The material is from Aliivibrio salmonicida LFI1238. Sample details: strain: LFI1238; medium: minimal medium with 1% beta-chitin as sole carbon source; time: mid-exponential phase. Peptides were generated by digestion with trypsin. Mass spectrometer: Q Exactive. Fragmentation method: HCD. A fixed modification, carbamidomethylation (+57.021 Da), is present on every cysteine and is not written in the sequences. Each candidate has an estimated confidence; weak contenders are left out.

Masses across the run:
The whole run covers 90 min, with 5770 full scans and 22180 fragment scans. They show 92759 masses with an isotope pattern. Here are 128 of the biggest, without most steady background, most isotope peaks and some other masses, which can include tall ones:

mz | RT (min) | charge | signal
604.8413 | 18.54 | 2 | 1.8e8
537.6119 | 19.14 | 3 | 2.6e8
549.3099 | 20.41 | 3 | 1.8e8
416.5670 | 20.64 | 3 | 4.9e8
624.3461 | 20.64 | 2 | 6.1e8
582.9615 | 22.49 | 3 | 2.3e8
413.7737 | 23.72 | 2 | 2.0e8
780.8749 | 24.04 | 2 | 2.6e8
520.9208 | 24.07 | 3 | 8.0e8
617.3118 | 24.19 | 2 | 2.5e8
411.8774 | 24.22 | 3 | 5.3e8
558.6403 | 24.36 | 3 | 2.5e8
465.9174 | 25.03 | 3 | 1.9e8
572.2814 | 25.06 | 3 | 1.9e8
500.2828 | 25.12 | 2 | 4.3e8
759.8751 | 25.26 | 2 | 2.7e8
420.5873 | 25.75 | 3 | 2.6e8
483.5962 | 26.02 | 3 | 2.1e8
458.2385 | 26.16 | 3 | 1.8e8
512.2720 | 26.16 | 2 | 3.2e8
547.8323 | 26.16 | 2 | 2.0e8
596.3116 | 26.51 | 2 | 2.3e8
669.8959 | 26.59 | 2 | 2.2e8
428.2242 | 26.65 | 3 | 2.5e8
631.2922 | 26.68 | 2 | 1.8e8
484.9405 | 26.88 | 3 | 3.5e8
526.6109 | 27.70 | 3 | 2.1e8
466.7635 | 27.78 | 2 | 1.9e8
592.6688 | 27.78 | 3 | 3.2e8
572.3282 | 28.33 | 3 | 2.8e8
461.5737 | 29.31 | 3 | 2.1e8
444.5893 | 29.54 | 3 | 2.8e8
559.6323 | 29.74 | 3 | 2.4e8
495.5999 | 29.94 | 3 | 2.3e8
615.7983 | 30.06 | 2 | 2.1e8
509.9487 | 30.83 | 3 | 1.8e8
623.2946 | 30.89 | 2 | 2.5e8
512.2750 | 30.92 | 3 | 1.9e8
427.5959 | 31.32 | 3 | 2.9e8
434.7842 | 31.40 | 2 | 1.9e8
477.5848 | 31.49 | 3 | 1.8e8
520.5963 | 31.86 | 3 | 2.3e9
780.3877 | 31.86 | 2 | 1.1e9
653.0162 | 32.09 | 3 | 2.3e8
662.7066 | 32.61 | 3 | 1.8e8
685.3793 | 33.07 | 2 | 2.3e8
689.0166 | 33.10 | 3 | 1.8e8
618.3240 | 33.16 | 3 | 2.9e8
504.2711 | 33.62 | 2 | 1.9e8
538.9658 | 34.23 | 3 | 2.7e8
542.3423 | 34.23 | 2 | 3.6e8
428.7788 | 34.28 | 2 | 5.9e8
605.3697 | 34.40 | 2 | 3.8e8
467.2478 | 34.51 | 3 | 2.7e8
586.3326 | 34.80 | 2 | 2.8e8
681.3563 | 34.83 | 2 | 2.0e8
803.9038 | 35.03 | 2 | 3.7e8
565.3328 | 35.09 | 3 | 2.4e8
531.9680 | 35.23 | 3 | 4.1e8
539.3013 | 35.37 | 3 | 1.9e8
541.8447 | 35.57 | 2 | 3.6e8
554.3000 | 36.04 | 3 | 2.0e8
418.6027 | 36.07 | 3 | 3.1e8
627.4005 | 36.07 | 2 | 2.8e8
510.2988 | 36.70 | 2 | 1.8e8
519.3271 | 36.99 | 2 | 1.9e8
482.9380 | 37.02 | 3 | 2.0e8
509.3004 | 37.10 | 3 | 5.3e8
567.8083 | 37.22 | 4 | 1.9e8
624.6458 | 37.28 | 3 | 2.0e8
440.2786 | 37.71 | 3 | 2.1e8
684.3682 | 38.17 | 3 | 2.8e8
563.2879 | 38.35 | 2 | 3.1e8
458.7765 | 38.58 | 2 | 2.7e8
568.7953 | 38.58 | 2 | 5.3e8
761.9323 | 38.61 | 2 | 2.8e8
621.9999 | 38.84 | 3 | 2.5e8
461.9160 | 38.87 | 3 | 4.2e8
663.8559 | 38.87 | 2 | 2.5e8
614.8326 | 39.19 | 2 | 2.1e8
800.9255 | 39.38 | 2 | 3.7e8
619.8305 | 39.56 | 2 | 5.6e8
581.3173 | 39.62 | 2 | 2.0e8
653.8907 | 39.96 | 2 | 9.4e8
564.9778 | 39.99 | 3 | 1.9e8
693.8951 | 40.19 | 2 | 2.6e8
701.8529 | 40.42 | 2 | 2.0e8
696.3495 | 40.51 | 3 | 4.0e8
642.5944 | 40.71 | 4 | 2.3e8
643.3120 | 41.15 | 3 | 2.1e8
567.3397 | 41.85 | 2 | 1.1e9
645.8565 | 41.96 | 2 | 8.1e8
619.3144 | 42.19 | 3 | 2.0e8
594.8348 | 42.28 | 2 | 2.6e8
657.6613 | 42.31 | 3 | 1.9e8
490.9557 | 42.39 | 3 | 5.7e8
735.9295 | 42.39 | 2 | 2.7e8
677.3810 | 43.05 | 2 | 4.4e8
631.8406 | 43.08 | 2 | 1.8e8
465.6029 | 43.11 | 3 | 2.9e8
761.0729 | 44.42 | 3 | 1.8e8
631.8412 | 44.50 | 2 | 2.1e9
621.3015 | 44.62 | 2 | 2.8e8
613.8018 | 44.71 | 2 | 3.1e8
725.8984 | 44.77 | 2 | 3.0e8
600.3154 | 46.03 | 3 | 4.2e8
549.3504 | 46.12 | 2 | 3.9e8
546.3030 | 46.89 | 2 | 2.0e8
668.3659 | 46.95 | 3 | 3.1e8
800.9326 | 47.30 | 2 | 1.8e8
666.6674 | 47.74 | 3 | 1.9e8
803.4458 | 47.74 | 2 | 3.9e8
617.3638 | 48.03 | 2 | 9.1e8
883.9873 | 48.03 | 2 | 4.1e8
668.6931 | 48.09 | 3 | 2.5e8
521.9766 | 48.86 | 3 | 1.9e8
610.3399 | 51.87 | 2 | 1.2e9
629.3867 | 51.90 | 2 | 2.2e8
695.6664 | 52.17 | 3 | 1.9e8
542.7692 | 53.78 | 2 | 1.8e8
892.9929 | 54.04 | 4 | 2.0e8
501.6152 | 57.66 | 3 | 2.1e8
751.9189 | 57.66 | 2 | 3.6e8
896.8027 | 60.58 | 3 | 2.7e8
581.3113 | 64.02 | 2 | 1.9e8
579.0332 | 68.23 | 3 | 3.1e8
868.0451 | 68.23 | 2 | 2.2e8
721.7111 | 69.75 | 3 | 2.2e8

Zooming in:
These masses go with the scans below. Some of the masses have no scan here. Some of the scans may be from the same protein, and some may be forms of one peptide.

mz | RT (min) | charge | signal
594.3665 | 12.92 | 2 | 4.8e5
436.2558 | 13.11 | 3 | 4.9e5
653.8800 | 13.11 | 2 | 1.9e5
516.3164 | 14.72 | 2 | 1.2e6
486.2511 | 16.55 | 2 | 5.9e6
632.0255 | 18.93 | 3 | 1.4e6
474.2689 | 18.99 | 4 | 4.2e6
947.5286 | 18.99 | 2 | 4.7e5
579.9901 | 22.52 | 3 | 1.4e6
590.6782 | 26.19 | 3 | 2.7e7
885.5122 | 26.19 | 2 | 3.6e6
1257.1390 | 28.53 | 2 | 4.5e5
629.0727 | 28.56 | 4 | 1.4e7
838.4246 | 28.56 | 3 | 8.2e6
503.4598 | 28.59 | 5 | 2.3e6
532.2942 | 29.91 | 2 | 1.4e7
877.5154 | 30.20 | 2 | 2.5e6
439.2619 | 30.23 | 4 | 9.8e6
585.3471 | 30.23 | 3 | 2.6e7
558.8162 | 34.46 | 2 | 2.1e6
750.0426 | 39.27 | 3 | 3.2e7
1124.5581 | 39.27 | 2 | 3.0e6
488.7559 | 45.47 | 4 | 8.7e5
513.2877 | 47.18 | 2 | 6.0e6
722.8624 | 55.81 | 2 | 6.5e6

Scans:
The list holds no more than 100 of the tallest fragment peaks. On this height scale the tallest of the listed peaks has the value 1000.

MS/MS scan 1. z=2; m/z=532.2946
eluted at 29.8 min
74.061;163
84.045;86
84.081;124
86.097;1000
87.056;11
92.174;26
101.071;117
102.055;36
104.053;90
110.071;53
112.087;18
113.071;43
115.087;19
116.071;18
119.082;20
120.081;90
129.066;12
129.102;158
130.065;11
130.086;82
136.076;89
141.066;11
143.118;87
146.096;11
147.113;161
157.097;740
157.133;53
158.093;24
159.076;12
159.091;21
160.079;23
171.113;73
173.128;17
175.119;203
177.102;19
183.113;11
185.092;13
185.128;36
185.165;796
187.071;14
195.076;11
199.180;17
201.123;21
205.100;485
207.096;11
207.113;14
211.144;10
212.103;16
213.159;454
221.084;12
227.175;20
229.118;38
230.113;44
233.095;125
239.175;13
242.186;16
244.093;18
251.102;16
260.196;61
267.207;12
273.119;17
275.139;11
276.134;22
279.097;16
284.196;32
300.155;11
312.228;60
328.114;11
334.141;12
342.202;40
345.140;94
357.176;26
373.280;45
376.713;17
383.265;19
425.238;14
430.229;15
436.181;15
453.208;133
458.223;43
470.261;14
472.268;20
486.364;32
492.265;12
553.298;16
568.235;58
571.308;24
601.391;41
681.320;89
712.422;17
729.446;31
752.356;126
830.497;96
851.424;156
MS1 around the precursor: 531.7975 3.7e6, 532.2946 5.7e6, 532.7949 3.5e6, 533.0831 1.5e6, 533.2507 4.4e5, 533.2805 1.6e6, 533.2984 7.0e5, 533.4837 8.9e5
First choice: VIVALDYDR
Confidence: 0.99
Fragment assignments: 86.097 -> immonium L/I; 185.165 -> a2; 213.159 -> b2; 175.119 -> y1; 851.424 -> y7; 453.208 -> y3; 752.356 -> y6; 136.076 -> immonium Y; 681.320 -> y5; 143.118 -> int. VA-CO; 171.113 -> int. VA; 312.228 -> b3; 568.235 -> y4; 157.133 -> int. AL-CO; 229.118 -> int. LD; 185.128 -> int. AL; 284.196 -> int. IVA; 158.093 -> y1-NH3; 201.123 -> int. LD-CO; 383.265 -> b4; 112.087 -> immonium R-NH3; 273.119 -> y2-NH3; 279.097 -> int. DY; 251.102 -> int. DY-CO; 436.181 -> y3-NH3; 300.155 -> int. ALD

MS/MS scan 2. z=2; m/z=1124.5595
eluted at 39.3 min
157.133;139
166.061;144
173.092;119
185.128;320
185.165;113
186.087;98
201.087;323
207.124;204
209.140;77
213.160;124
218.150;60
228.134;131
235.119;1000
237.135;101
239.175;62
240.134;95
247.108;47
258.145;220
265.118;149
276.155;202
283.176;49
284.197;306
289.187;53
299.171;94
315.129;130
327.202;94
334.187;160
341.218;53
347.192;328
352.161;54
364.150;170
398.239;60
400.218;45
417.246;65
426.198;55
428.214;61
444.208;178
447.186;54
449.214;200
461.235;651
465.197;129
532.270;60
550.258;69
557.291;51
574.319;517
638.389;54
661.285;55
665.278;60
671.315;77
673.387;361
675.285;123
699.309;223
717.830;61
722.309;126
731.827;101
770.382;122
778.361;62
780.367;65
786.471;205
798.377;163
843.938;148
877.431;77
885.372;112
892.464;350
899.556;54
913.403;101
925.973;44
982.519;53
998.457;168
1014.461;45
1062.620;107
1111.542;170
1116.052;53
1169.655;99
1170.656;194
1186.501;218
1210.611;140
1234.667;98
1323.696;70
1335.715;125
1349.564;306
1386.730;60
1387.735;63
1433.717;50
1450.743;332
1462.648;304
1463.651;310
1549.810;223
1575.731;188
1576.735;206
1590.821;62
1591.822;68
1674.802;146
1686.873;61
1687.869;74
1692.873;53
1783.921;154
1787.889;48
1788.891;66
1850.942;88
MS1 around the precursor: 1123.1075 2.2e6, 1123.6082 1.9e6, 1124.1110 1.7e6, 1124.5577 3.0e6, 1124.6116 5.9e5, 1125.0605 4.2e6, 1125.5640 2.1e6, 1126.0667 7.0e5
First choice: AEYTPHVDTGDYIIVINAEK
Confidence: 0.99
Fragment assignments: 235.119 -> int. PH; 461.235 -> y4; 574.319 -> y5; 673.387 -> y6; 892.464 -> y16²⁺; 1450.743 -> y13; 347.192 -> y3; 201.087 -> b2; 1463.651 -> b13 iso1; 1349.564 -> b12; 1462.648 -> b13; 1549.810 -> y14; 699.309 -> b6; 258.145 -> y2-H2O; 1186.501 -> b11; 1576.735 -> b14 iso1; 786.471 -> y7; 207.124 -> int. PH-CO; 276.155 -> y2; 449.214 -> int. PHVD; 1575.731 -> b14; 444.208 -> y4-NH3; 364.150 -> b3; 798.377 -> b7; 334.187 -> int. PHV; 1783.921 -> y16; 265.118 -> int. YT; 843.938 -> y15²⁺; 1674.802 -> b15; 228.134 -> int. IN; 315.129 -> int. NAE; 465.197 -> b4; 1335.715 -> y12; 213.160 -> int. IV; 675.285 -> b12²⁺; 770.382 -> a7; 173.092 -> a2; 185.165 -> int. IV-CO; 1062.620 -> y9; 731.827 -> b13²⁺; 237.135 -> int. HV; 913.403 -> b8; 186.087 -> int. NA; 1234.667 -> y11; 327.202 -> int. VIN; 299.171 -> int. INA; 671.315 -> a6; 209.140 -> int. HV-CO; 1687.869 -> y15 iso1; 550.258 -> int. PHVDT; 1788.891 -> b16 iso1; 780.367 -> b7-H2O; 1686.873 -> y15; 428.214 -> int. INAE; 398.239 -> int. VINA; 899.556 -> y8; 447.186 -> b4-H2O; 352.161 -> int. HVD; 1116.052 -> p-NH3²⁺; 557.291 -> y5-NH3; 1433.717 -> y13-NH3; 1787.889 -> b16; 247.108 -> int. YT-H2O; 1014.461 -> b9
Probably mixed in: AIVIGTTGFSEPGKELIDQAAK, 2+, precursor 1123.11. Ions: 185.128 -> b2; 218.150 -> y2; 284.197 -> b3; 289.187 -> y3; 417.246 -> y4; 532.270 -> y5; 1169.655 -> y11

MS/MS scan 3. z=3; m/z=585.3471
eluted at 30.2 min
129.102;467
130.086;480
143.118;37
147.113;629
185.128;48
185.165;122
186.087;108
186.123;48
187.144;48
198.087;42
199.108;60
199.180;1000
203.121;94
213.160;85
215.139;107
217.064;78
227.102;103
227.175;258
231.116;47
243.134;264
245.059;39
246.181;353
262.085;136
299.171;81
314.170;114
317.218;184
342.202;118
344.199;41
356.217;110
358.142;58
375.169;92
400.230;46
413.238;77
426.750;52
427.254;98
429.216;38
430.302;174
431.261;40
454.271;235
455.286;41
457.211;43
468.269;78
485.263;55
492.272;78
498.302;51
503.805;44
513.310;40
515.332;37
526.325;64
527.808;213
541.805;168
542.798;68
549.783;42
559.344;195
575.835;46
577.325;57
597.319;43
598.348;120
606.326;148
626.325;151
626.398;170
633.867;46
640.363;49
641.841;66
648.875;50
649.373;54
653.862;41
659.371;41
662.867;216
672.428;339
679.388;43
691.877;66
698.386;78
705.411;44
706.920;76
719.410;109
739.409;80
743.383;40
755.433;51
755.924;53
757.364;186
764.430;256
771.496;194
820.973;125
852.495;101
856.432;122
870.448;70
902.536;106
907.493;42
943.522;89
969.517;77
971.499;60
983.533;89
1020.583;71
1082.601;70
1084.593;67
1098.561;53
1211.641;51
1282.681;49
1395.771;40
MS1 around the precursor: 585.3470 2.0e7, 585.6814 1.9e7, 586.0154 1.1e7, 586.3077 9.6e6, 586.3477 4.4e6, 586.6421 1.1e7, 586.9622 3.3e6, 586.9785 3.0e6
First choice: LIDRKPEMVIELAVK
Confidence: 0.99
Fragment assignments: 199.180 -> a2; 147.113 -> y1; 130.086 -> y1-NH3; 129.102 -> y1-H2O; 246.181 -> y2; 672.428 -> y6; 243.134 -> int. IE; 227.175 -> b2; 764.430 -> y13²⁺; 662.867 -> b11²⁺; 559.344 -> y5; 771.496 -> y7; 317.218 -> y3; 430.302 -> y4; 626.398 -> b5; 541.805 -> b9²⁺; 820.973 -> y14²⁺; 185.165 -> int. VI-CO; 598.348 -> b10²⁺; 342.202 -> b3; 314.170 -> int. ELA; 356.217 -> int. IEL; 719.410 -> b12²⁺; 215.139 -> int. IE-CO; 902.536 -> y8; 227.102 -> int. PE; 852.495 -> b7; 427.254 -> int. IELA; 203.121 -> int. MV-CO; 983.533 -> b8; 213.160 -> int. VI; 492.272 -> b8²⁺; 413.238 -> int. ELAV; 706.920 -> y12²⁺; 1082.601 -> b9; 199.108 -> int. PE-CO; 358.142 -> int. PEM; 755.924 -> y13-NH3²⁺; 426.750 -> b7²⁺; 755.433 -> y13-H2O²⁺; 498.302 -> b4; 185.128 -> int. LA; 231.116 -> int. MV; 400.230 -> int. DRK; 457.211 -> int. PEMV; 344.199 -> int. MVI; 653.862 -> b11-H2O²⁺; 455.286 -> int. VIEL; 513.310 -> int. IDRK
Probably mixed in: M[Oxidation]NIGQILEVHM[Oxidation]GLAAK, 3+, precursor 586.31. Ions: 262.085 -> b2; 375.169 -> b3; 606.326 -> y6; 743.383 -> y7; 971.499 -> y9

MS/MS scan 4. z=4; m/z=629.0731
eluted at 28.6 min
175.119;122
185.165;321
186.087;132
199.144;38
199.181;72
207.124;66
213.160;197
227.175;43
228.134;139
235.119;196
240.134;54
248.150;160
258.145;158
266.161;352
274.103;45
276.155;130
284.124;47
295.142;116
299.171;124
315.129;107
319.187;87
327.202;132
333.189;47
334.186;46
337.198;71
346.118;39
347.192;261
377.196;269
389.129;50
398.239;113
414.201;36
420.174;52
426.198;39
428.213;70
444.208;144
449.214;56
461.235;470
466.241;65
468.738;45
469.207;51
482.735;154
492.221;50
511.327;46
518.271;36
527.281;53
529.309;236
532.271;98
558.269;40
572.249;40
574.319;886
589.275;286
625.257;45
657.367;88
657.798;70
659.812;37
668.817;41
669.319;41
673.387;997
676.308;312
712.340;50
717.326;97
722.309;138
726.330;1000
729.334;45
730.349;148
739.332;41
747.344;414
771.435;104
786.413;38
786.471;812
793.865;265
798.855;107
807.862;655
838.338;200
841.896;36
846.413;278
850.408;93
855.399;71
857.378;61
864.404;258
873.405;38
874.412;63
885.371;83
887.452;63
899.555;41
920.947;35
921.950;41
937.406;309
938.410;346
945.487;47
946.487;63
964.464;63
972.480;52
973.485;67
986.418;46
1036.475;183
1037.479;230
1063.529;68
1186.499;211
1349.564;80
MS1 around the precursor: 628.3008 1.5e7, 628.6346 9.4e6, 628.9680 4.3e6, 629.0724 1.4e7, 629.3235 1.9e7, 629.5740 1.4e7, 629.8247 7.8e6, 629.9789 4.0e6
Compared with scan 2, this peptide measures about 265.16 Da heavier. Shared peaks include scan 2's y2, y3, y4, y5, y6, y7 and y8. Moved by the same mass, divided by the ion's charge: that scan's b2 to 466.241 (b4 here), b4 to 730.349 (b6 here), b6 to 964.464 (b8 here), b7 to 1063.529 (b9 here), b12²⁺ to 807.862 (b14²⁺ here).
First choice: HKAEYTPHVDTGDYIIVINAEK
Confidence: 0.99
Fragment assignments: 726.330 -> b13²⁺; 673.387 -> y6; 574.319 -> y5; 786.471 -> y7; 807.862 -> b14²⁺; 461.235 -> y4; 266.161 -> b2; 185.165 -> int. IV-CO; 347.192 -> y3; 864.404 -> b15²⁺; 213.160 -> int. IV; 235.119 -> int. PH; 248.150 -> b2-H2O; 258.145 -> y2-H2O; 482.735 -> b8²⁺; 730.349 -> b6; 444.208 -> y4-NH3; 228.134 -> int. IN; 327.202 -> int. VIN; 276.155 -> y2; 299.171 -> int. INA; 398.239 -> int. VINA; 315.129 -> int. NAE; 798.855 -> b14-H2O²⁺; 532.271 -> b9²⁺; 717.326 -> b13-H2O²⁺; 319.187 -> b3-H2O; 199.181 -> int. II-CO; 855.399 -> b15-H2O²⁺; 337.198 -> b3; 428.213 -> int. INAE; 1063.529 -> b9; 207.124 -> int. PH-CO; 466.241 -> b4; 964.464 -> b8; 449.214 -> b4-NH3; 389.129 -> int. DTGD; 712.340 -> b6-H2O; 334.186 -> int. PHV; 274.103 -> int. DTG; 227.175 -> int. II; 669.319 -> b12²⁺ iso1; 668.817 -> b12²⁺; 899.555 -> y8; 659.812 -> b12-H2O²⁺; 414.201 -> b7²⁺; 920.947 -> b16²⁺
Probably mixed in: NACVLLNDTTEQPVGTR, 3+, precursor 629.98. Ions: 175.119 -> y1; 186.087 -> b2; 333.189 -> y3; 346.118 -> b3; 529.309 -> y5; 558.269 -> b5; 657.367 -> y6; 786.413 -> y7; 887.452 -> y8

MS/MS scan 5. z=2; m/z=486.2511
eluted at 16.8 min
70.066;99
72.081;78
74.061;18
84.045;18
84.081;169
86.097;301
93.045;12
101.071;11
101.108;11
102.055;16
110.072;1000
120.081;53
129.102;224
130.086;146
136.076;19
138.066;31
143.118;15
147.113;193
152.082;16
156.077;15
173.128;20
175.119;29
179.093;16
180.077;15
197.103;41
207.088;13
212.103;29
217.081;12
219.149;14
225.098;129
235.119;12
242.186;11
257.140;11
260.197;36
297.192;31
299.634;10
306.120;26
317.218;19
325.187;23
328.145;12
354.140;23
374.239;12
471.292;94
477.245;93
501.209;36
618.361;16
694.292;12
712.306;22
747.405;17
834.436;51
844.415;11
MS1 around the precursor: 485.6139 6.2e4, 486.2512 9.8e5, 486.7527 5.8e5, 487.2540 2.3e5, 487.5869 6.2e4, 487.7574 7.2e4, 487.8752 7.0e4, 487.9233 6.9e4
First choice: HSEFPGGLK
Confidence: 0.99
Fragment assignments: 110.072 -> immonium H; 86.097 -> immonium L/I; 129.102 -> y1-H2O; 147.113 -> y1; 84.081 -> immonium K-NH3; 130.086 -> y1-NH3; 225.098 -> b2; 70.066 -> immonium P; 471.292 -> y5; 477.245 -> p-H2O²⁺; 120.081 -> immonium F; 834.436 -> y8; 197.103 -> a2; 260.197 -> y2; 501.209 -> b4; 212.103 -> int. PGG; 325.187 -> int. PGGL; 354.140 -> b3; 712.306 -> b7; 317.218 -> y3; 84.045 -> immonium E-H2O; 747.405 -> y7; 102.055 -> immonium E; 618.361 -> y6; 207.088 -> b2-H2O; 694.292 -> b7-H2O; 328.145 -> b6²⁺; 374.239 -> y4; 217.081 -> int. SE; 242.186 -> y2-H2O; 101.108 -> immonium K; 299.634 -> b5²⁺

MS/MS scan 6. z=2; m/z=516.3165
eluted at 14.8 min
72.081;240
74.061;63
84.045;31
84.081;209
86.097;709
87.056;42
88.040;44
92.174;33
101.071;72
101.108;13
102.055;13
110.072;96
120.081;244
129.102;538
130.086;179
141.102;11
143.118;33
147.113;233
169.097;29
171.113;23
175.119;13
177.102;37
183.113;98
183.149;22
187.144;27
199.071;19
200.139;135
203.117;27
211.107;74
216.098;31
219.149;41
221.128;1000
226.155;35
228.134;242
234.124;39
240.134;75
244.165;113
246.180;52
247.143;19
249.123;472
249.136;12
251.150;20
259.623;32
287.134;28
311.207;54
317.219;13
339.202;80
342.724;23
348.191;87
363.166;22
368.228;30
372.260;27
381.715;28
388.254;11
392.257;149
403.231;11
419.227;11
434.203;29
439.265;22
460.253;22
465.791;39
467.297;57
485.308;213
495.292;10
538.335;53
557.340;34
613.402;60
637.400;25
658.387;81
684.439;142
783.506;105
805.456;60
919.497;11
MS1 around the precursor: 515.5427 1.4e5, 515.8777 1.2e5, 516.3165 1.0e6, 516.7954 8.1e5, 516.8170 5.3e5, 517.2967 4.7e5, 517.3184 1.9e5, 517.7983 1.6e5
First choice: TFVAKPAAVK
Confidence: 0.99
Fragment assignments: 221.128 -> a2; 129.102 -> y1-H2O; 249.123 -> b2; 120.081 -> immonium F; 72.081 -> immonium V; 147.113 -> y1; 485.308 -> y5; 84.081 -> immonium K-NH3; 130.086 -> y1-NH3; 392.257 -> y8²⁺; 684.439 -> y7; 200.139 -> int. AK; 783.506 -> y8; 348.191 -> b3; 339.202 -> int. PAAV; 240.134 -> int. PAA; 74.061 -> a1; 613.402 -> y6; 246.180 -> y2; 219.149 -> int. FV-CO; 465.791 -> y9²⁺; 226.155 -> int. KP; 143.118 -> int. VA-CO; 368.228 -> int. AKPA; 169.097 -> int. PA; 171.113 -> int. VA; 342.724 -> y7²⁺; 247.143 -> int. FV; 101.108 -> immonium K; 317.219 -> y3; 388.254 -> y4; 419.227 -> b4; 141.102 -> int. PA-CO
Probably mixed in: LNFTNAKPK, 2+, precursor 516.80. Ions: 228.134 -> b2; 244.165 -> y2; 372.260 -> y3; 557.340 -> y5; 658.387 -> y6; 805.456 -> y7; 919.497 -> y8

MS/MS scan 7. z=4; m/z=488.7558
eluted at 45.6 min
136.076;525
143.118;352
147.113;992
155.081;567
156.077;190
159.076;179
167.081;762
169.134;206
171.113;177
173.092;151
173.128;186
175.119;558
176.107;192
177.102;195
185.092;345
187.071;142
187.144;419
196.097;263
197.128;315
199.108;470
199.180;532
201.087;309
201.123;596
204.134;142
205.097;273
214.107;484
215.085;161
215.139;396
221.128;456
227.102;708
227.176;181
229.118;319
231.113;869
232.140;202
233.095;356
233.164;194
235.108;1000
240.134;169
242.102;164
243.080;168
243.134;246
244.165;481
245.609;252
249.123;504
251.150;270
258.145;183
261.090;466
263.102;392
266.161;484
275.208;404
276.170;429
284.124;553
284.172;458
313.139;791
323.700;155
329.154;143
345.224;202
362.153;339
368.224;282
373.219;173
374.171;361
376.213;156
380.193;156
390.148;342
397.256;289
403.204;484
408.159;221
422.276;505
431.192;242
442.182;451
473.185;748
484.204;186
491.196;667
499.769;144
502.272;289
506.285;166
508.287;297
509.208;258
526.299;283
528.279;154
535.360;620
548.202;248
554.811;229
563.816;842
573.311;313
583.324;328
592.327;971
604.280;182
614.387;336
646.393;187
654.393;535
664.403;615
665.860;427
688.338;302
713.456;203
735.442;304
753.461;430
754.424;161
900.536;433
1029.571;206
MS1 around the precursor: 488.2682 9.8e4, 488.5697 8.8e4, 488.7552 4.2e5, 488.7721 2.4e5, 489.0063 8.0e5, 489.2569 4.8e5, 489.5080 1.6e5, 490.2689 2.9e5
First choice: EMFTLFGPEFVKELHK
Confidence: 0.99
Fragment assignments: 147.113 -> y1; 592.327 -> y10²⁺; 563.816 -> y9²⁺; 491.196 -> b4-H2O; 284.124 -> int. GPE; 654.393 -> y5; 266.161 -> y2-H2O; 261.090 -> b2; 284.172 -> y2; 900.536 -> y7; 753.461 -> y6; 665.860 -> y11²⁺; 374.171 -> int. PEF; 233.095 -> a2; 390.148 -> b3-H2O; 583.324 -> y10-H2O²⁺; 508.287 -> y4-H2O; 397.256 -> y3; 526.299 -> y4; 509.208 -> b4; 431.192 -> int. FGPE; 554.811 -> y9-H2O²⁺; 408.159 -> b3; 1029.571 -> y8; 176.107 -> y4³⁺; 604.280 -> b5-H2O; 243.080 -> b2-H2O; 506.285 -> y8-H2O²⁺; 376.213 -> y9³⁺; 380.193 -> int. ELH

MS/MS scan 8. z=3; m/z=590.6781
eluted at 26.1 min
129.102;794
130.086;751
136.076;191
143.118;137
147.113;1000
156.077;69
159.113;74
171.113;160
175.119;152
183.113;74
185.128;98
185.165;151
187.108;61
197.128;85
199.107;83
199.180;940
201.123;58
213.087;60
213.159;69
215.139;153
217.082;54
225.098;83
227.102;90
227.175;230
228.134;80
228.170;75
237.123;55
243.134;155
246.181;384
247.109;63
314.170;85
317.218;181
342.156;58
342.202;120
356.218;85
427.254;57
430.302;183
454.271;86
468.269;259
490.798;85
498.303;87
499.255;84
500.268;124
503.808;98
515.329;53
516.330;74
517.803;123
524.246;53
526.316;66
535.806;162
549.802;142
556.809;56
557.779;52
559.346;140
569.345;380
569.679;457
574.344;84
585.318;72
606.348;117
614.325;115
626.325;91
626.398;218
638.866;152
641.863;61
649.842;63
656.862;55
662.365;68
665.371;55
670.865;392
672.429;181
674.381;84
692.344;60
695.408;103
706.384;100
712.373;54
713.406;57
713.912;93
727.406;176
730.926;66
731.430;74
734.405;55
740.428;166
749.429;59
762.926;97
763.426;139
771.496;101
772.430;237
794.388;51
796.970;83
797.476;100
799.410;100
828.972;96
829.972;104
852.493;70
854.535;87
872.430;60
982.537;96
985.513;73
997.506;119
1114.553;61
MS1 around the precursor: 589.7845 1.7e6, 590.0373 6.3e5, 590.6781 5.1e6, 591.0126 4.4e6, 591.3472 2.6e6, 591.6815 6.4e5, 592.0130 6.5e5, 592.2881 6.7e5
Against scan 3, this peptide measures about 15.99 Da heavier. The peaks in common include scan 3's b7, y1, y2, y3, y4, y5, y6 and y7. Shifted by that mass, divided by the ion's charge: scan 3's b8²⁺ to 500.268, b9²⁺ to 549.802, b10²⁺ to 606.348, b11²⁺ to 670.865, b12²⁺ to 727.406.
First choice: LIDRKPEM[Oxidation]VIELAVK
Confidence: 0.99
Fragment assignments: 147.113 -> y1; 199.180 -> a2; 129.102 -> y1-H2O; 130.086 -> y1-NH3; 569.679 -> p-CH4SO³⁺ iso1; 670.865 -> b11²⁺; 246.181 -> y2; 569.345 -> p-CH4SO³⁺; 772.430 -> y13²⁺; 227.175 -> b2; 626.398 -> b5; 430.302 -> y4; 672.429 -> y6; 317.218 -> y3; 727.406 -> b12²⁺; 740.428 -> y13-CH4SO²⁺; 171.113 -> int. AV; 243.134 -> int. IE; 215.139 -> int. IE-CO; 185.165 -> int. VI-CO; 549.802 -> b9²⁺; 559.346 -> y5; 763.426 -> y13-H2O²⁺; 143.118 -> int. AV-CO; 500.268 -> b8²⁺; 342.202 -> b3; 606.348 -> b10²⁺; 771.496 -> y7; 797.476 -> y14-CH4SO²⁺ iso1; 185.128 -> int. LA; 762.926 -> b13²⁺; 828.972 -> y14²⁺; 227.102 -> int. PE; 498.303 -> b4; 854.535 -> y8-CH4SO; 314.170 -> int. ELA; 356.218 -> int. IEL; 796.970 -> y14-CH4SO²⁺; 199.107 -> int. PE-CO; 228.170 -> y2-H2O; 159.113 -> y3²⁺; 852.493 -> b7; 213.159 -> int. VI; 247.109 -> int. M[Oxidation]V; 427.254 -> int. IELA
Probably mixed in: SHDALTTM[Oxidation]ALSVDPTSGETHLR, 4+, precursor 589.54. Ions: 175.119 -> y1; 225.098 -> b2; 524.246 -> b5; 712.373 -> y6; 799.410 -> y7; 997.506 -> y9

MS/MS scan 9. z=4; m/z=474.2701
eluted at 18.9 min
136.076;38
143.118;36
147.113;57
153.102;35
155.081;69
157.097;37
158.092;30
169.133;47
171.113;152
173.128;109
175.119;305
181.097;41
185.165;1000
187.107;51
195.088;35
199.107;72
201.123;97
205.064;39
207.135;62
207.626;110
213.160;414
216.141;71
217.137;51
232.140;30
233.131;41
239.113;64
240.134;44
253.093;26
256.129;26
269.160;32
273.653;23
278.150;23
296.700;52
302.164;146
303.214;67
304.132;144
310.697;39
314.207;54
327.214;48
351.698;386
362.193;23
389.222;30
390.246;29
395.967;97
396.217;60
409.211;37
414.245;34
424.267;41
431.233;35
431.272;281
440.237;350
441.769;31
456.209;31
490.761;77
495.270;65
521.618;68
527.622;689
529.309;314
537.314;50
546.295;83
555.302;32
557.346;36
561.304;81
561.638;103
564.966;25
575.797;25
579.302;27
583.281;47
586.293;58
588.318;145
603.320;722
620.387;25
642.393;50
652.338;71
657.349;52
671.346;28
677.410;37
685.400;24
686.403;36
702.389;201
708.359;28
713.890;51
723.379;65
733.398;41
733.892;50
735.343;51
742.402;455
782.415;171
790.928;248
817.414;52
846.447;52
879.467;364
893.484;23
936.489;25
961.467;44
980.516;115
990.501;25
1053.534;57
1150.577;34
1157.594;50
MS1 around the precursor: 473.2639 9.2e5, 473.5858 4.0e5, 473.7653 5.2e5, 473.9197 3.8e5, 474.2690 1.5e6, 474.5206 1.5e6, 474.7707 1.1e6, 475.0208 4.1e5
First choice: LVTPGIRPVGSDVGDQKR
Confidence: 0.99
Fragment assignments: 185.165 -> a2; 603.320 -> y5; 527.622 -> y15³⁺; 742.402 -> y14²⁺; 213.160 -> b2; 351.698 -> y6²⁺; 175.119 -> y1; 431.272 -> y3; 790.928 -> y15²⁺; 702.389 -> y6; 782.415 -> y15-NH3²⁺; 171.113 -> int. GI; 302.164 -> y5²⁺; 588.318 -> b12-NH3²⁺; 207.626 -> y3-NH3²⁺; 173.128 -> int. VT-CO; 561.638 -> y16³⁺ iso1; 201.123 -> int. VT; 395.967 -> y15⁴⁺; 546.295 -> y4; 561.304 -> y16³⁺; 199.107 -> int. TP; 216.141 -> y3²⁺; 155.081 -> int. PG; 303.214 -> y2; 495.270 -> y14³⁺; 396.217 -> y15⁴⁺ iso1; 586.293 -> y5-NH3; 314.207 -> b3; 657.349 -> y12²⁺; 817.414 -> y7; 713.890 -> y13²⁺; 733.892 -> y14-NH3²⁺; 1157.594 -> y11; 327.214 -> int. GIR; 961.467 -> y9; 181.097 -> int. TP-H2O; 424.267 -> int. PGIR; 733.398 -> y14-H2O²⁺; 157.097 -> int. VG; 409.211 -> y7²⁺; 143.118 -> int. GI-CO; 414.245 -> y3-NH3; 456.209 -> int. PVGSD; 158.092 -> y1-NH3; 579.302 -> y11²⁺; 256.129 -> int. TPG; 620.387 -> int. PGIRPV; 273.653 -> y4²⁺
Probably mixed in: THSSLGLADFSKR, 3+, precursor 473.58. Ions: 239.113 -> b2; 390.246 -> y3; 537.314 -> y4; 583.281 -> b6; 652.338 -> y5; 723.379 -> y6; 893.484 -> y8

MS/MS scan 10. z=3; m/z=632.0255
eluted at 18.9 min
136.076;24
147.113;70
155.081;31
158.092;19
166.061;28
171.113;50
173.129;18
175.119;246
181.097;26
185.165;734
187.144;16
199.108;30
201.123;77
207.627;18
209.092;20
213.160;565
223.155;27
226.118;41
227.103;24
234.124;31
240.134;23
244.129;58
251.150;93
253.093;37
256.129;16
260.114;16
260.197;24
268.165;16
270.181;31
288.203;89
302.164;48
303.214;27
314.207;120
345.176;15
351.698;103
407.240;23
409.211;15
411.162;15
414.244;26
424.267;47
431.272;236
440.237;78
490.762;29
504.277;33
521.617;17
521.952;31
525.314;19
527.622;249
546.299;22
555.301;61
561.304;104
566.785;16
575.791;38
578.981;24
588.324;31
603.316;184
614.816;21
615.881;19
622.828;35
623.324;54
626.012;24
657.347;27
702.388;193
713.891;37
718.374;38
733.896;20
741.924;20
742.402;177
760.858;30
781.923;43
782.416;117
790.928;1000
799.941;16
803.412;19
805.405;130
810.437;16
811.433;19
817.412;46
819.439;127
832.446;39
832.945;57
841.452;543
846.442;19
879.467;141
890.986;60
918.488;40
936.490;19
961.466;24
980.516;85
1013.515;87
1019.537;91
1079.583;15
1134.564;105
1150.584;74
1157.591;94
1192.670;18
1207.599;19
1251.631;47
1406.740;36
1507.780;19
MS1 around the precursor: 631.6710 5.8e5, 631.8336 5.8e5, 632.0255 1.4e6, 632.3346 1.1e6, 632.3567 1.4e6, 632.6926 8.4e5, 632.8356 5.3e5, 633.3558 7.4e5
The same neutral mass as scan 9, in a different charge state and at about the same time. Shared peaks include that scan's y9, y11, y12²⁺, y13²⁺, y14²⁺, y15²⁺, y15³⁺ and y16³⁺.
First choice: LVTPGIRPVGSDVGDQKR
Confidence: 0.90
Fragment assignments: 790.928 -> y15²⁺; 185.165 -> a2; 213.160 -> b2; 841.452 -> y16²⁺; 527.622 -> y15³⁺; 175.119 -> y1; 431.272 -> y3; 702.388 -> y6; 603.316 -> y5; 742.402 -> y14²⁺; 314.207 -> b3; 782.416 -> y15-NH3²⁺; 561.304 -> y16³⁺; 351.698 -> y6²⁺; 1157.591 -> y11; 201.123 -> int. VT; 890.986 -> y17²⁺; 244.129 -> int. VGS; 832.945 -> y16-NH3²⁺; 171.113 -> int. GI; 302.164 -> y5²⁺; 424.267 -> int. PGIR; 817.412 -> y7; 781.923 -> y15-H2O²⁺; 226.118 -> int. VGS-H2O; 832.446 -> y16-H2O²⁺; 713.891 -> y13²⁺; 155.081 -> int. PG; 588.324 -> b12-NH3²⁺; 199.108 -> int. TP; 657.347 -> y12²⁺; 303.214 -> y2; 414.244 -> y3-NH3; 181.097 -> int. TP-H2O; 961.466 -> y9; 626.012 -> p-H2O³⁺; 546.299 -> y4; 158.092 -> y1-NH3; 1192.670 -> b12; 207.627 -> y3-NH3²⁺; 173.129 -> int. VT-CO; 256.129 -> int. TPG; 268.165 -> int. PGI; 409.211 -> y7²⁺

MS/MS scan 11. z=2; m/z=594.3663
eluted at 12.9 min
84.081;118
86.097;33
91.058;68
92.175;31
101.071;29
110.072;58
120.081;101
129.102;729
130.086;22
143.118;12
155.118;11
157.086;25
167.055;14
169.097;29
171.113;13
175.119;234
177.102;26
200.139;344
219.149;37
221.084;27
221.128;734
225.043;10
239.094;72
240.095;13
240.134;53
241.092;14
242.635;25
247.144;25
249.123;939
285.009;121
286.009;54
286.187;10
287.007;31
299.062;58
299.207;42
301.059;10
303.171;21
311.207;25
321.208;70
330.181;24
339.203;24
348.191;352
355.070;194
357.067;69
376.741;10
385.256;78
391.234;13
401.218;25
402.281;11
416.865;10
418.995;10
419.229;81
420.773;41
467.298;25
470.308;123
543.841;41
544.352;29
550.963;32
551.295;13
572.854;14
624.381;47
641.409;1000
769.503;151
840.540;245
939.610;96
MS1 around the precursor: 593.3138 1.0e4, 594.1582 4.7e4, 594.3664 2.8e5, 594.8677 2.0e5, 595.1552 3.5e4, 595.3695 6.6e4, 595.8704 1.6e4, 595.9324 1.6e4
Relative to scan 6, this peptide measures about 156.10 Da heavier. The peaks in common include that scan's b2, b3 and b4. Shifted by that mass: scan 6's y2 to 402.281 (y3 here), y4 to 544.352 (y5 here), y5 to 641.409 (y6 here), y6 to 769.503 (y7 here), y7 to 840.540 (y8 here).
First choice: TFVAKPAAVKR
Confidence: 0.99
Fragment assignments: 641.409 -> y6; 249.123 -> b2; 221.128 -> a2; 348.191 -> b3; 200.139 -> int. AK; 840.540 -> y8; 175.119 -> y1; 769.503 -> y7; 470.308 -> y9²⁺; 84.081 -> immonium K-NH3; 120.081 -> immonium F; 939.610 -> y9; 419.229 -> b4; 385.256 -> y7²⁺; 321.208 -> y6²⁺; 240.134 -> int. PAA; 624.381 -> y6-NH3; 299.207 -> int. VAK; 420.773 -> y8²⁺; 543.841 -> y10²⁺; 219.149 -> int. FV-CO; 169.097 -> int. PA; 544.352 -> y5; 401.218 -> b4-H2O; 247.144 -> int. FV; 467.298 -> int. PAAVK; 339.203 -> int. PAAV; 330.181 -> b3-H2O; 171.113 -> int. VA; 391.234 -> a4; 143.118 -> int. VA-CO; 402.281 -> y3; 376.741 -> y7-NH3²⁺; 286.187 -> y2-NH3

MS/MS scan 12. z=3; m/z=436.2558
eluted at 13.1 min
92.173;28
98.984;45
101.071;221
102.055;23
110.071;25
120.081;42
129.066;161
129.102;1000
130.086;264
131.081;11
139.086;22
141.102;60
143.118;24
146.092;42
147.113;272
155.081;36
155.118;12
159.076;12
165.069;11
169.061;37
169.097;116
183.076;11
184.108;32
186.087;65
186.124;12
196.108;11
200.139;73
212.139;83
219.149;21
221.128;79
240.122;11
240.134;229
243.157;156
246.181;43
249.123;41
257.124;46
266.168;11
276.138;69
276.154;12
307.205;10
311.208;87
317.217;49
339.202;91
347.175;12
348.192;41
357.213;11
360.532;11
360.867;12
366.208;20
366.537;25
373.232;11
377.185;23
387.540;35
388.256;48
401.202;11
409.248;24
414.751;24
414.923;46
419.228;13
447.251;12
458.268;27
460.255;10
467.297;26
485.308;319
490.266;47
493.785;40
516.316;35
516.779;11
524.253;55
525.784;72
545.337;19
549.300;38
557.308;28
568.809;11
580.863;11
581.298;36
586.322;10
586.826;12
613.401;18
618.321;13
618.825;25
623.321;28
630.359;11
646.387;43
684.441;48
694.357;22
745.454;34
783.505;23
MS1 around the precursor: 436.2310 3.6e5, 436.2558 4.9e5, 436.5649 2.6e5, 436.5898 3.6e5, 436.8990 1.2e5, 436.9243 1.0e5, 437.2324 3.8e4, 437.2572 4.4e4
Relative to scan 6, the neutral mass is about 275.13 Da heavier. Shared peaks include that scan's y1, y2, y3, y4, y5, y6, y7 and y8. Moved by the same mass: that scan's b2 to 524.253 (b4 here), b3 to 623.321 (b5 here), b4 to 694.357 (b6 here).
First choice: M[Oxidation]KTFVAKPAAVK
Confidence: 0.99
Fragment assignments: 129.102 -> y1-H2O; 485.308 -> y5; 147.113 -> y1; 130.086 -> y1-NH3; 240.134 -> int. PAA; 243.157 -> y5²⁺; 339.202 -> int. PAAV; 212.139 -> b2-CH4SO; 276.138 -> b2; 524.253 -> b4; 317.217 -> y3; 684.441 -> y7; 388.256 -> y4; 414.923 -> p-CH4SO³⁺; 246.181 -> y2; 120.081 -> immonium F; 348.192 -> int. TFV; 516.316 -> y10²⁺; 623.321 -> b5; 783.505 -> y8; 377.185 -> b3; 694.357 -> b6; 613.401 -> y6; 419.228 -> int. TFVA; 630.359 -> b6-CH4SO; 460.255 -> b8²⁺; 307.205 -> y6²⁺
Probably mixed in: AGQASM[Oxidation]VTRLEK, 3+, precursor 436.23. Ions: 129.066 -> b2; 257.124 -> b3; 276.154 -> y2; 545.337 -> y4; 646.387 -> y5; 745.454 -> y6

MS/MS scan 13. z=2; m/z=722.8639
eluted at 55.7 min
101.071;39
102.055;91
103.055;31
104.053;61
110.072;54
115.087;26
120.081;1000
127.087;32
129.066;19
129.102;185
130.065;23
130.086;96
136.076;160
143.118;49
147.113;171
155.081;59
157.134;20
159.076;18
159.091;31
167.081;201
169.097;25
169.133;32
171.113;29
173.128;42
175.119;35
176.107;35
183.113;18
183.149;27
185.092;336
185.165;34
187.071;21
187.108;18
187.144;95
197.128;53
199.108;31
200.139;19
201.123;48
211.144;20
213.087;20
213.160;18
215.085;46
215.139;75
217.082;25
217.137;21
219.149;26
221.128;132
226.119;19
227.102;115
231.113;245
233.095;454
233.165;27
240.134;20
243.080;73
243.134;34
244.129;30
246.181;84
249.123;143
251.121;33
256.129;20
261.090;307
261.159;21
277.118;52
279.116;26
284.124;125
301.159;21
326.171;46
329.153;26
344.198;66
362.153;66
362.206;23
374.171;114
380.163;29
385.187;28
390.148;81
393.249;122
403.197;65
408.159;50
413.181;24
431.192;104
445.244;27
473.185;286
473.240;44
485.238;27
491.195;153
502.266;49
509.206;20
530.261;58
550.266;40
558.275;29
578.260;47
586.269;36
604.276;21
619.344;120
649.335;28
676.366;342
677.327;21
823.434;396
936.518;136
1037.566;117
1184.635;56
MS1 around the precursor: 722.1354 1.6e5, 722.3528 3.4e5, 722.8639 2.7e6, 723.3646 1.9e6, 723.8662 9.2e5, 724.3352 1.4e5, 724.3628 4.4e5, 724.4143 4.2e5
Relative to scan 7, this peptide measures about 507.28 Da lighter. Shared peaks include scan 7's b2, b3, b4 and y1. Shifted by that mass: that scan's y6 to 246.181 (y2 here), y7 to 393.249 (y3 here).
First choice: EMFTLFGPEFVK
Confidence: 0.99
Fragment assignments: 120.081 -> immonium F; 233.095 -> a2; 823.434 -> y7; 676.366 -> y6; 261.090 -> b2; 231.113 -> int. FT-H2O; 129.102 -> y1-H2O; 147.113 -> y1; 491.195 -> b4-H2O; 249.123 -> int. FT; 936.518 -> y8; 221.128 -> int. FT-CO; 284.124 -> int. GPE; 393.249 -> y3; 619.344 -> y5; 1037.566 -> y9; 227.102 -> int. PE; 374.171 -> int. PEF; 431.192 -> int. FGPE; 130.086 -> y1-NH3; 187.144 -> int. TL-CO; 102.055 -> a1; 246.181 -> y2; 390.148 -> b3-H2O; 215.139 -> int. TL; 243.080 -> b2-H2O; 344.198 -> int. FTL-H2O; 104.053 -> immonium M; 155.081 -> int. GP; 1184.635 -> y10; 197.128 -> int. TL-H2O; 277.118 -> int. EF; 408.159 -> b3; 473.240 -> int. PEFV; 251.121 -> int. MF-CO; 127.087 -> int. GP-CO; 199.108 -> int. PE-CO; 380.163 -> a3; 649.335 -> y11-H2O²⁺; 233.165 -> int. LF-CO; 279.116 -> int. MF; 362.206 -> int. FTL; 261.159 -> int. LF; 604.276 -> b5-H2O; 509.206 -> b4

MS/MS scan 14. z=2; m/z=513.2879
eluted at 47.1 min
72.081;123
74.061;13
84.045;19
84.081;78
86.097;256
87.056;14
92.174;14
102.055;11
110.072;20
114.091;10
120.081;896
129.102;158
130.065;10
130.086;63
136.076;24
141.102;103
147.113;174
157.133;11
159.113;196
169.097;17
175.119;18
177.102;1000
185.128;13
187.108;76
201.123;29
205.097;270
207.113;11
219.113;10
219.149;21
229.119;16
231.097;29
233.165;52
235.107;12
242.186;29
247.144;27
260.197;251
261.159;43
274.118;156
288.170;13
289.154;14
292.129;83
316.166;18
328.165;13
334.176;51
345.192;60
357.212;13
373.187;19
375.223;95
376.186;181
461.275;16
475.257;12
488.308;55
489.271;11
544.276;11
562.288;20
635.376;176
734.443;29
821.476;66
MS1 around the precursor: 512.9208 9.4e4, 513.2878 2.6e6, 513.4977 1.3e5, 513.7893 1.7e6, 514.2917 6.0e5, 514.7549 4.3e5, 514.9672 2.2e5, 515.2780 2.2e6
First choice: GFSVFLDLK
Confidence: 0.99
Fragment assignments: 177.102 -> a2; 120.081 -> immonium F; 205.097 -> b2; 86.097 -> immonium L/I; 260.197 -> y2; 159.113 -> int. SV-CO; 376.186 -> int. FLD; 635.376 -> y5; 147.113 -> y1; 129.102 -> y1-H2O; 274.118 -> b3-H2O; 72.081 -> immonium V; 375.223 -> y3; 292.129 -> b3; 84.081 -> immonium K-NH3; 187.108 -> int. SV; 821.476 -> y7; 130.086 -> y1-NH3; 488.308 -> y4; 233.165 -> int. FL-CO; 334.176 -> int. FSV; 261.159 -> int. FL; 734.443 -> y6; 201.123 -> int. LD-CO; 242.186 -> y2-H2O; 247.144 -> int. VF; 219.149 -> int. VF-CO; 373.187 -> b4-H2O; 316.166 -> int. FSV-H2O; 169.097 -> int. SV-H2O; 229.119 -> int. LD; 357.212 -> y3-H2O; 475.257 -> int. VFLD; 235.107 -> int. FS; 207.113 -> int. FS-CO; 489.271 -> int. FLDL

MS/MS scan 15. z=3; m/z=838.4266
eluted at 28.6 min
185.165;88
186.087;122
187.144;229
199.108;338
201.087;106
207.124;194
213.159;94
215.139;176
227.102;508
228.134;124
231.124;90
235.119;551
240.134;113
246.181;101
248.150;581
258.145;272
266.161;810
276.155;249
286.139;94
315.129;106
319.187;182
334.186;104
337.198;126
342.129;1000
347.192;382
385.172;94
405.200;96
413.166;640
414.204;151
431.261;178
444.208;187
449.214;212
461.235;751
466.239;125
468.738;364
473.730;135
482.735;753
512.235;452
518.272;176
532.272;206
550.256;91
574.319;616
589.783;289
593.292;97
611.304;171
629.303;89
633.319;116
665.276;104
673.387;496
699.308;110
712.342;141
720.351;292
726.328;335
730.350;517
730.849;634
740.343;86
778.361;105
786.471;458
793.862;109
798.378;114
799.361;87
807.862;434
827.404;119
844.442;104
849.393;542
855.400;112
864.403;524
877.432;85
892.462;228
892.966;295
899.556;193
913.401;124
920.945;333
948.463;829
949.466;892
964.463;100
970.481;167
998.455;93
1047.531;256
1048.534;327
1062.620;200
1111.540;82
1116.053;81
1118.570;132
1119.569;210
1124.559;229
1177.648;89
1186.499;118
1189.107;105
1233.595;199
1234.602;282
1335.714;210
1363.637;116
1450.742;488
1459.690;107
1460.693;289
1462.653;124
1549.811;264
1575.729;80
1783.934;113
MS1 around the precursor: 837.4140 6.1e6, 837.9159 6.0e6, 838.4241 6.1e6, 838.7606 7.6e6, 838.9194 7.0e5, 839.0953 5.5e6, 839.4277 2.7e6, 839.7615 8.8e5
The same neutral mass as scan 4, at another charge and at about the same time. Recurring here: that scan's b16²⁺, y2, y3, y4, y5, y6, y7 and y8.
First choice: HKAEYTPHVDTGDYIIVINAEK
Confidence: 0.99
Fragment assignments: 266.161 -> b2; 482.735 -> b8²⁺; 461.235 -> y4; 574.319 -> y5; 248.150 -> b2-H2O; 235.119 -> int. PH; 864.403 -> b15²⁺; 730.350 -> b6; 673.387 -> y6; 1450.742 -> y13; 786.471 -> y7; 807.862 -> b14²⁺; 347.192 -> y3; 199.108 -> int. TP; 726.328 -> b13²⁺; 920.945 -> b16²⁺; 892.966 -> y16²⁺ iso1; 589.783 -> b10²⁺; 258.145 -> y2-H2O; 1549.811 -> y14; 276.155 -> y2; 1124.559 -> y20²⁺; 892.462 -> y16²⁺; 449.214 -> b4-NH3; 1335.714 -> y12; 1119.569 -> b20²⁺; 532.272 -> b9²⁺; 1062.620 -> y9; 207.124 -> int. PH-CO; 899.556 -> y8; 444.208 -> y4-NH3; 319.187 -> b3-H2O; 970.481 -> b17²⁺; 414.204 -> b7²⁺; 712.342 -> b6-H2O; 473.730 -> b8-H2O²⁺; 337.198 -> b3; 466.239 -> b4; 228.134 -> int. IN; 186.087 -> int. NA; 827.404 -> b7; 1783.934 -> y16; 855.400 -> b15-H2O²⁺; 201.087 -> int. AE; 315.129 -> int. NAE; 334.186 -> int. PHV; 964.463 -> b8; 405.200 -> b7-H2O²⁺; 213.159 -> int. IV; 231.124 -> y4²⁺; 1177.648 -> y10; 629.303 -> b5; 185.165 -> int. IV-CO; 1116.053 -> y20-NH3²⁺

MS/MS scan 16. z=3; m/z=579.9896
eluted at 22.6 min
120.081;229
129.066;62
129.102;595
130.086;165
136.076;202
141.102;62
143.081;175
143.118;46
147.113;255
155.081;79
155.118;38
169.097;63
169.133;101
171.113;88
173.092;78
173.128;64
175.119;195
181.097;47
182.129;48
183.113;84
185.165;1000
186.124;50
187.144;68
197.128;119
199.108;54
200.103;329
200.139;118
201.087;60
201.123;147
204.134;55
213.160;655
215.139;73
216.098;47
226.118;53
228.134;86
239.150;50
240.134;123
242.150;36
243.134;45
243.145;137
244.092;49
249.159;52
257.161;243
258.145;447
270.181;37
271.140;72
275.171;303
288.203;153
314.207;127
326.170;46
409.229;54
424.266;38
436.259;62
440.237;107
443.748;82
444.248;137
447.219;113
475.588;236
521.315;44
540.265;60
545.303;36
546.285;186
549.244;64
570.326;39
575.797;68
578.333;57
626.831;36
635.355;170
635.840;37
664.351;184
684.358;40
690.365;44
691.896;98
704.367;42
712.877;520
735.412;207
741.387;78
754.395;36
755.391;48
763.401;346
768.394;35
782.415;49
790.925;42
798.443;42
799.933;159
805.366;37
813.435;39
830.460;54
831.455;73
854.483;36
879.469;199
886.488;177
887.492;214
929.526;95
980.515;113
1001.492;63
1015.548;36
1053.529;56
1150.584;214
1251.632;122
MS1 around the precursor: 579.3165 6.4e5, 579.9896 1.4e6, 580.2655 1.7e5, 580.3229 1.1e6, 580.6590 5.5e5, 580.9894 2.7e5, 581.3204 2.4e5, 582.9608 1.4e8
Relative to scan 9, this peptide measures about 156.10 Da lighter. The peaks in common include scan 9's b2 and b3. Moved by the same mass: scan 9's y2 to 147.113 (y1 here), y3 to 275.171 (y2 here), y5 to 447.219 (y4 here), y6 to 546.285 (y5 here), y9 to 805.366 (y8 here).
First choice: LVTPGIRPVGSDVGDQK
Confidence: 0.99
Fragment assignments: 185.165 -> a2; 213.160 -> b2; 129.102 -> y1-H2O; 712.877 -> y14²⁺; 258.145 -> y2-NH3; 763.401 -> y15²⁺; 275.171 -> y2; 147.113 -> y1; 257.161 -> y2-H2O; 475.588 -> y14³⁺; 546.285 -> y5; 664.351 -> y13²⁺; 130.086 -> y1-NH3; 314.207 -> b3; 447.219 -> y4; 1001.492 -> y10; 521.315 -> int. PGIRP; 704.367 -> y14-NH3²⁺; 424.266 -> int. PGIR; 635.840 -> y12²⁺; 805.366 -> y8; 754.395 -> y15-H2O²⁺; 626.831 -> y12-H2O²⁺

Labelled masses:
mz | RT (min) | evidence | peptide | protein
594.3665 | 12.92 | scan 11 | TFVAKPAAVKR | rplM
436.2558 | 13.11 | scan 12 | M[Oxidation]KTFVAKPAAVK | rplM
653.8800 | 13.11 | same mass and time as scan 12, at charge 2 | M[Oxidation]KTFVAKPAAVK | rplM
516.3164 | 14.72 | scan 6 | TFVAKPAAVK | rplM
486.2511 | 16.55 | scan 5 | HSEFPGGLK | rplM
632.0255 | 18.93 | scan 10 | LVTPGIRPVGSDVGDQKR | pyrF
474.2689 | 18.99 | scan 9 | LVTPGIRPVGSDVGDQKR | pyrF
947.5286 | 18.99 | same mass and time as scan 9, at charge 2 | LVTPGIRPVGSDVGDQKR | pyrF
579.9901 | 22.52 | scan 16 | LVTPGIRPVGSDVGDQK | pyrF
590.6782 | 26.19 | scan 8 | LIDRKPEM[Oxidation]VIELAVK | rplM
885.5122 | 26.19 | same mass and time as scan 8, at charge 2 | LIDRKPEM[Oxidation]VIELAVK | rplM
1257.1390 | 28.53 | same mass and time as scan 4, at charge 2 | HKAEYTPHVDTGDYIIVINAEK | rplM
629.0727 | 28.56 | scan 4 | HKAEYTPHVDTGDYIIVINAEK | rplM
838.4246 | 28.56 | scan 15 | HKAEYTPHVDTGDYIIVINAEK | rplM
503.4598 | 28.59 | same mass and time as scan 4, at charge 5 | HKAEYTPHVDTGDYIIVINAEK | rplM
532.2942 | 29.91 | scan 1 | VIVALDYDR | pyrF
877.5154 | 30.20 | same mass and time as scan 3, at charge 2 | LIDRKPEMVIELAVK | rplM
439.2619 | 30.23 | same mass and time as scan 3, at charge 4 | LIDRKPEMVIELAVK | rplM
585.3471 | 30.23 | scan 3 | LIDRKPEMVIELAVK | rplM
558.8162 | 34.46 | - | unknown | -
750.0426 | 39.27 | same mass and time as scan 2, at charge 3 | AEYTPHVDTGDYIIVINAEK | rplM
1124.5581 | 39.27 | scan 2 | AEYTPHVDTGDYIIVINAEK | rplM
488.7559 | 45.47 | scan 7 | EMFTLFGPEFVKELHK | pyrF
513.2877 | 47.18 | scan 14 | GFSVFLDLK | pyrF
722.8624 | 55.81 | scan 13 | EMFTLFGPEFVK | pyrF

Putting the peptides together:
- Scans 1, 7, 9, 10, 13, 14 and 16: 6 peptides of Orotidine 5'-phosphate decarboxylase (pyrF, B6EIY4). These scans cover residues 6-14, 37-52, 54-62 and 175-192 of its 234 residues.
- Scans 2, 3, 4, 5, 6, 8, 11, 12 and 15: 7 peptides of Large ribosomal subunit protein uL13 (rplM, B6ELJ5). These scans cover residues 1-13, 40-61, 77-85 and 92-106 of its 142 residues.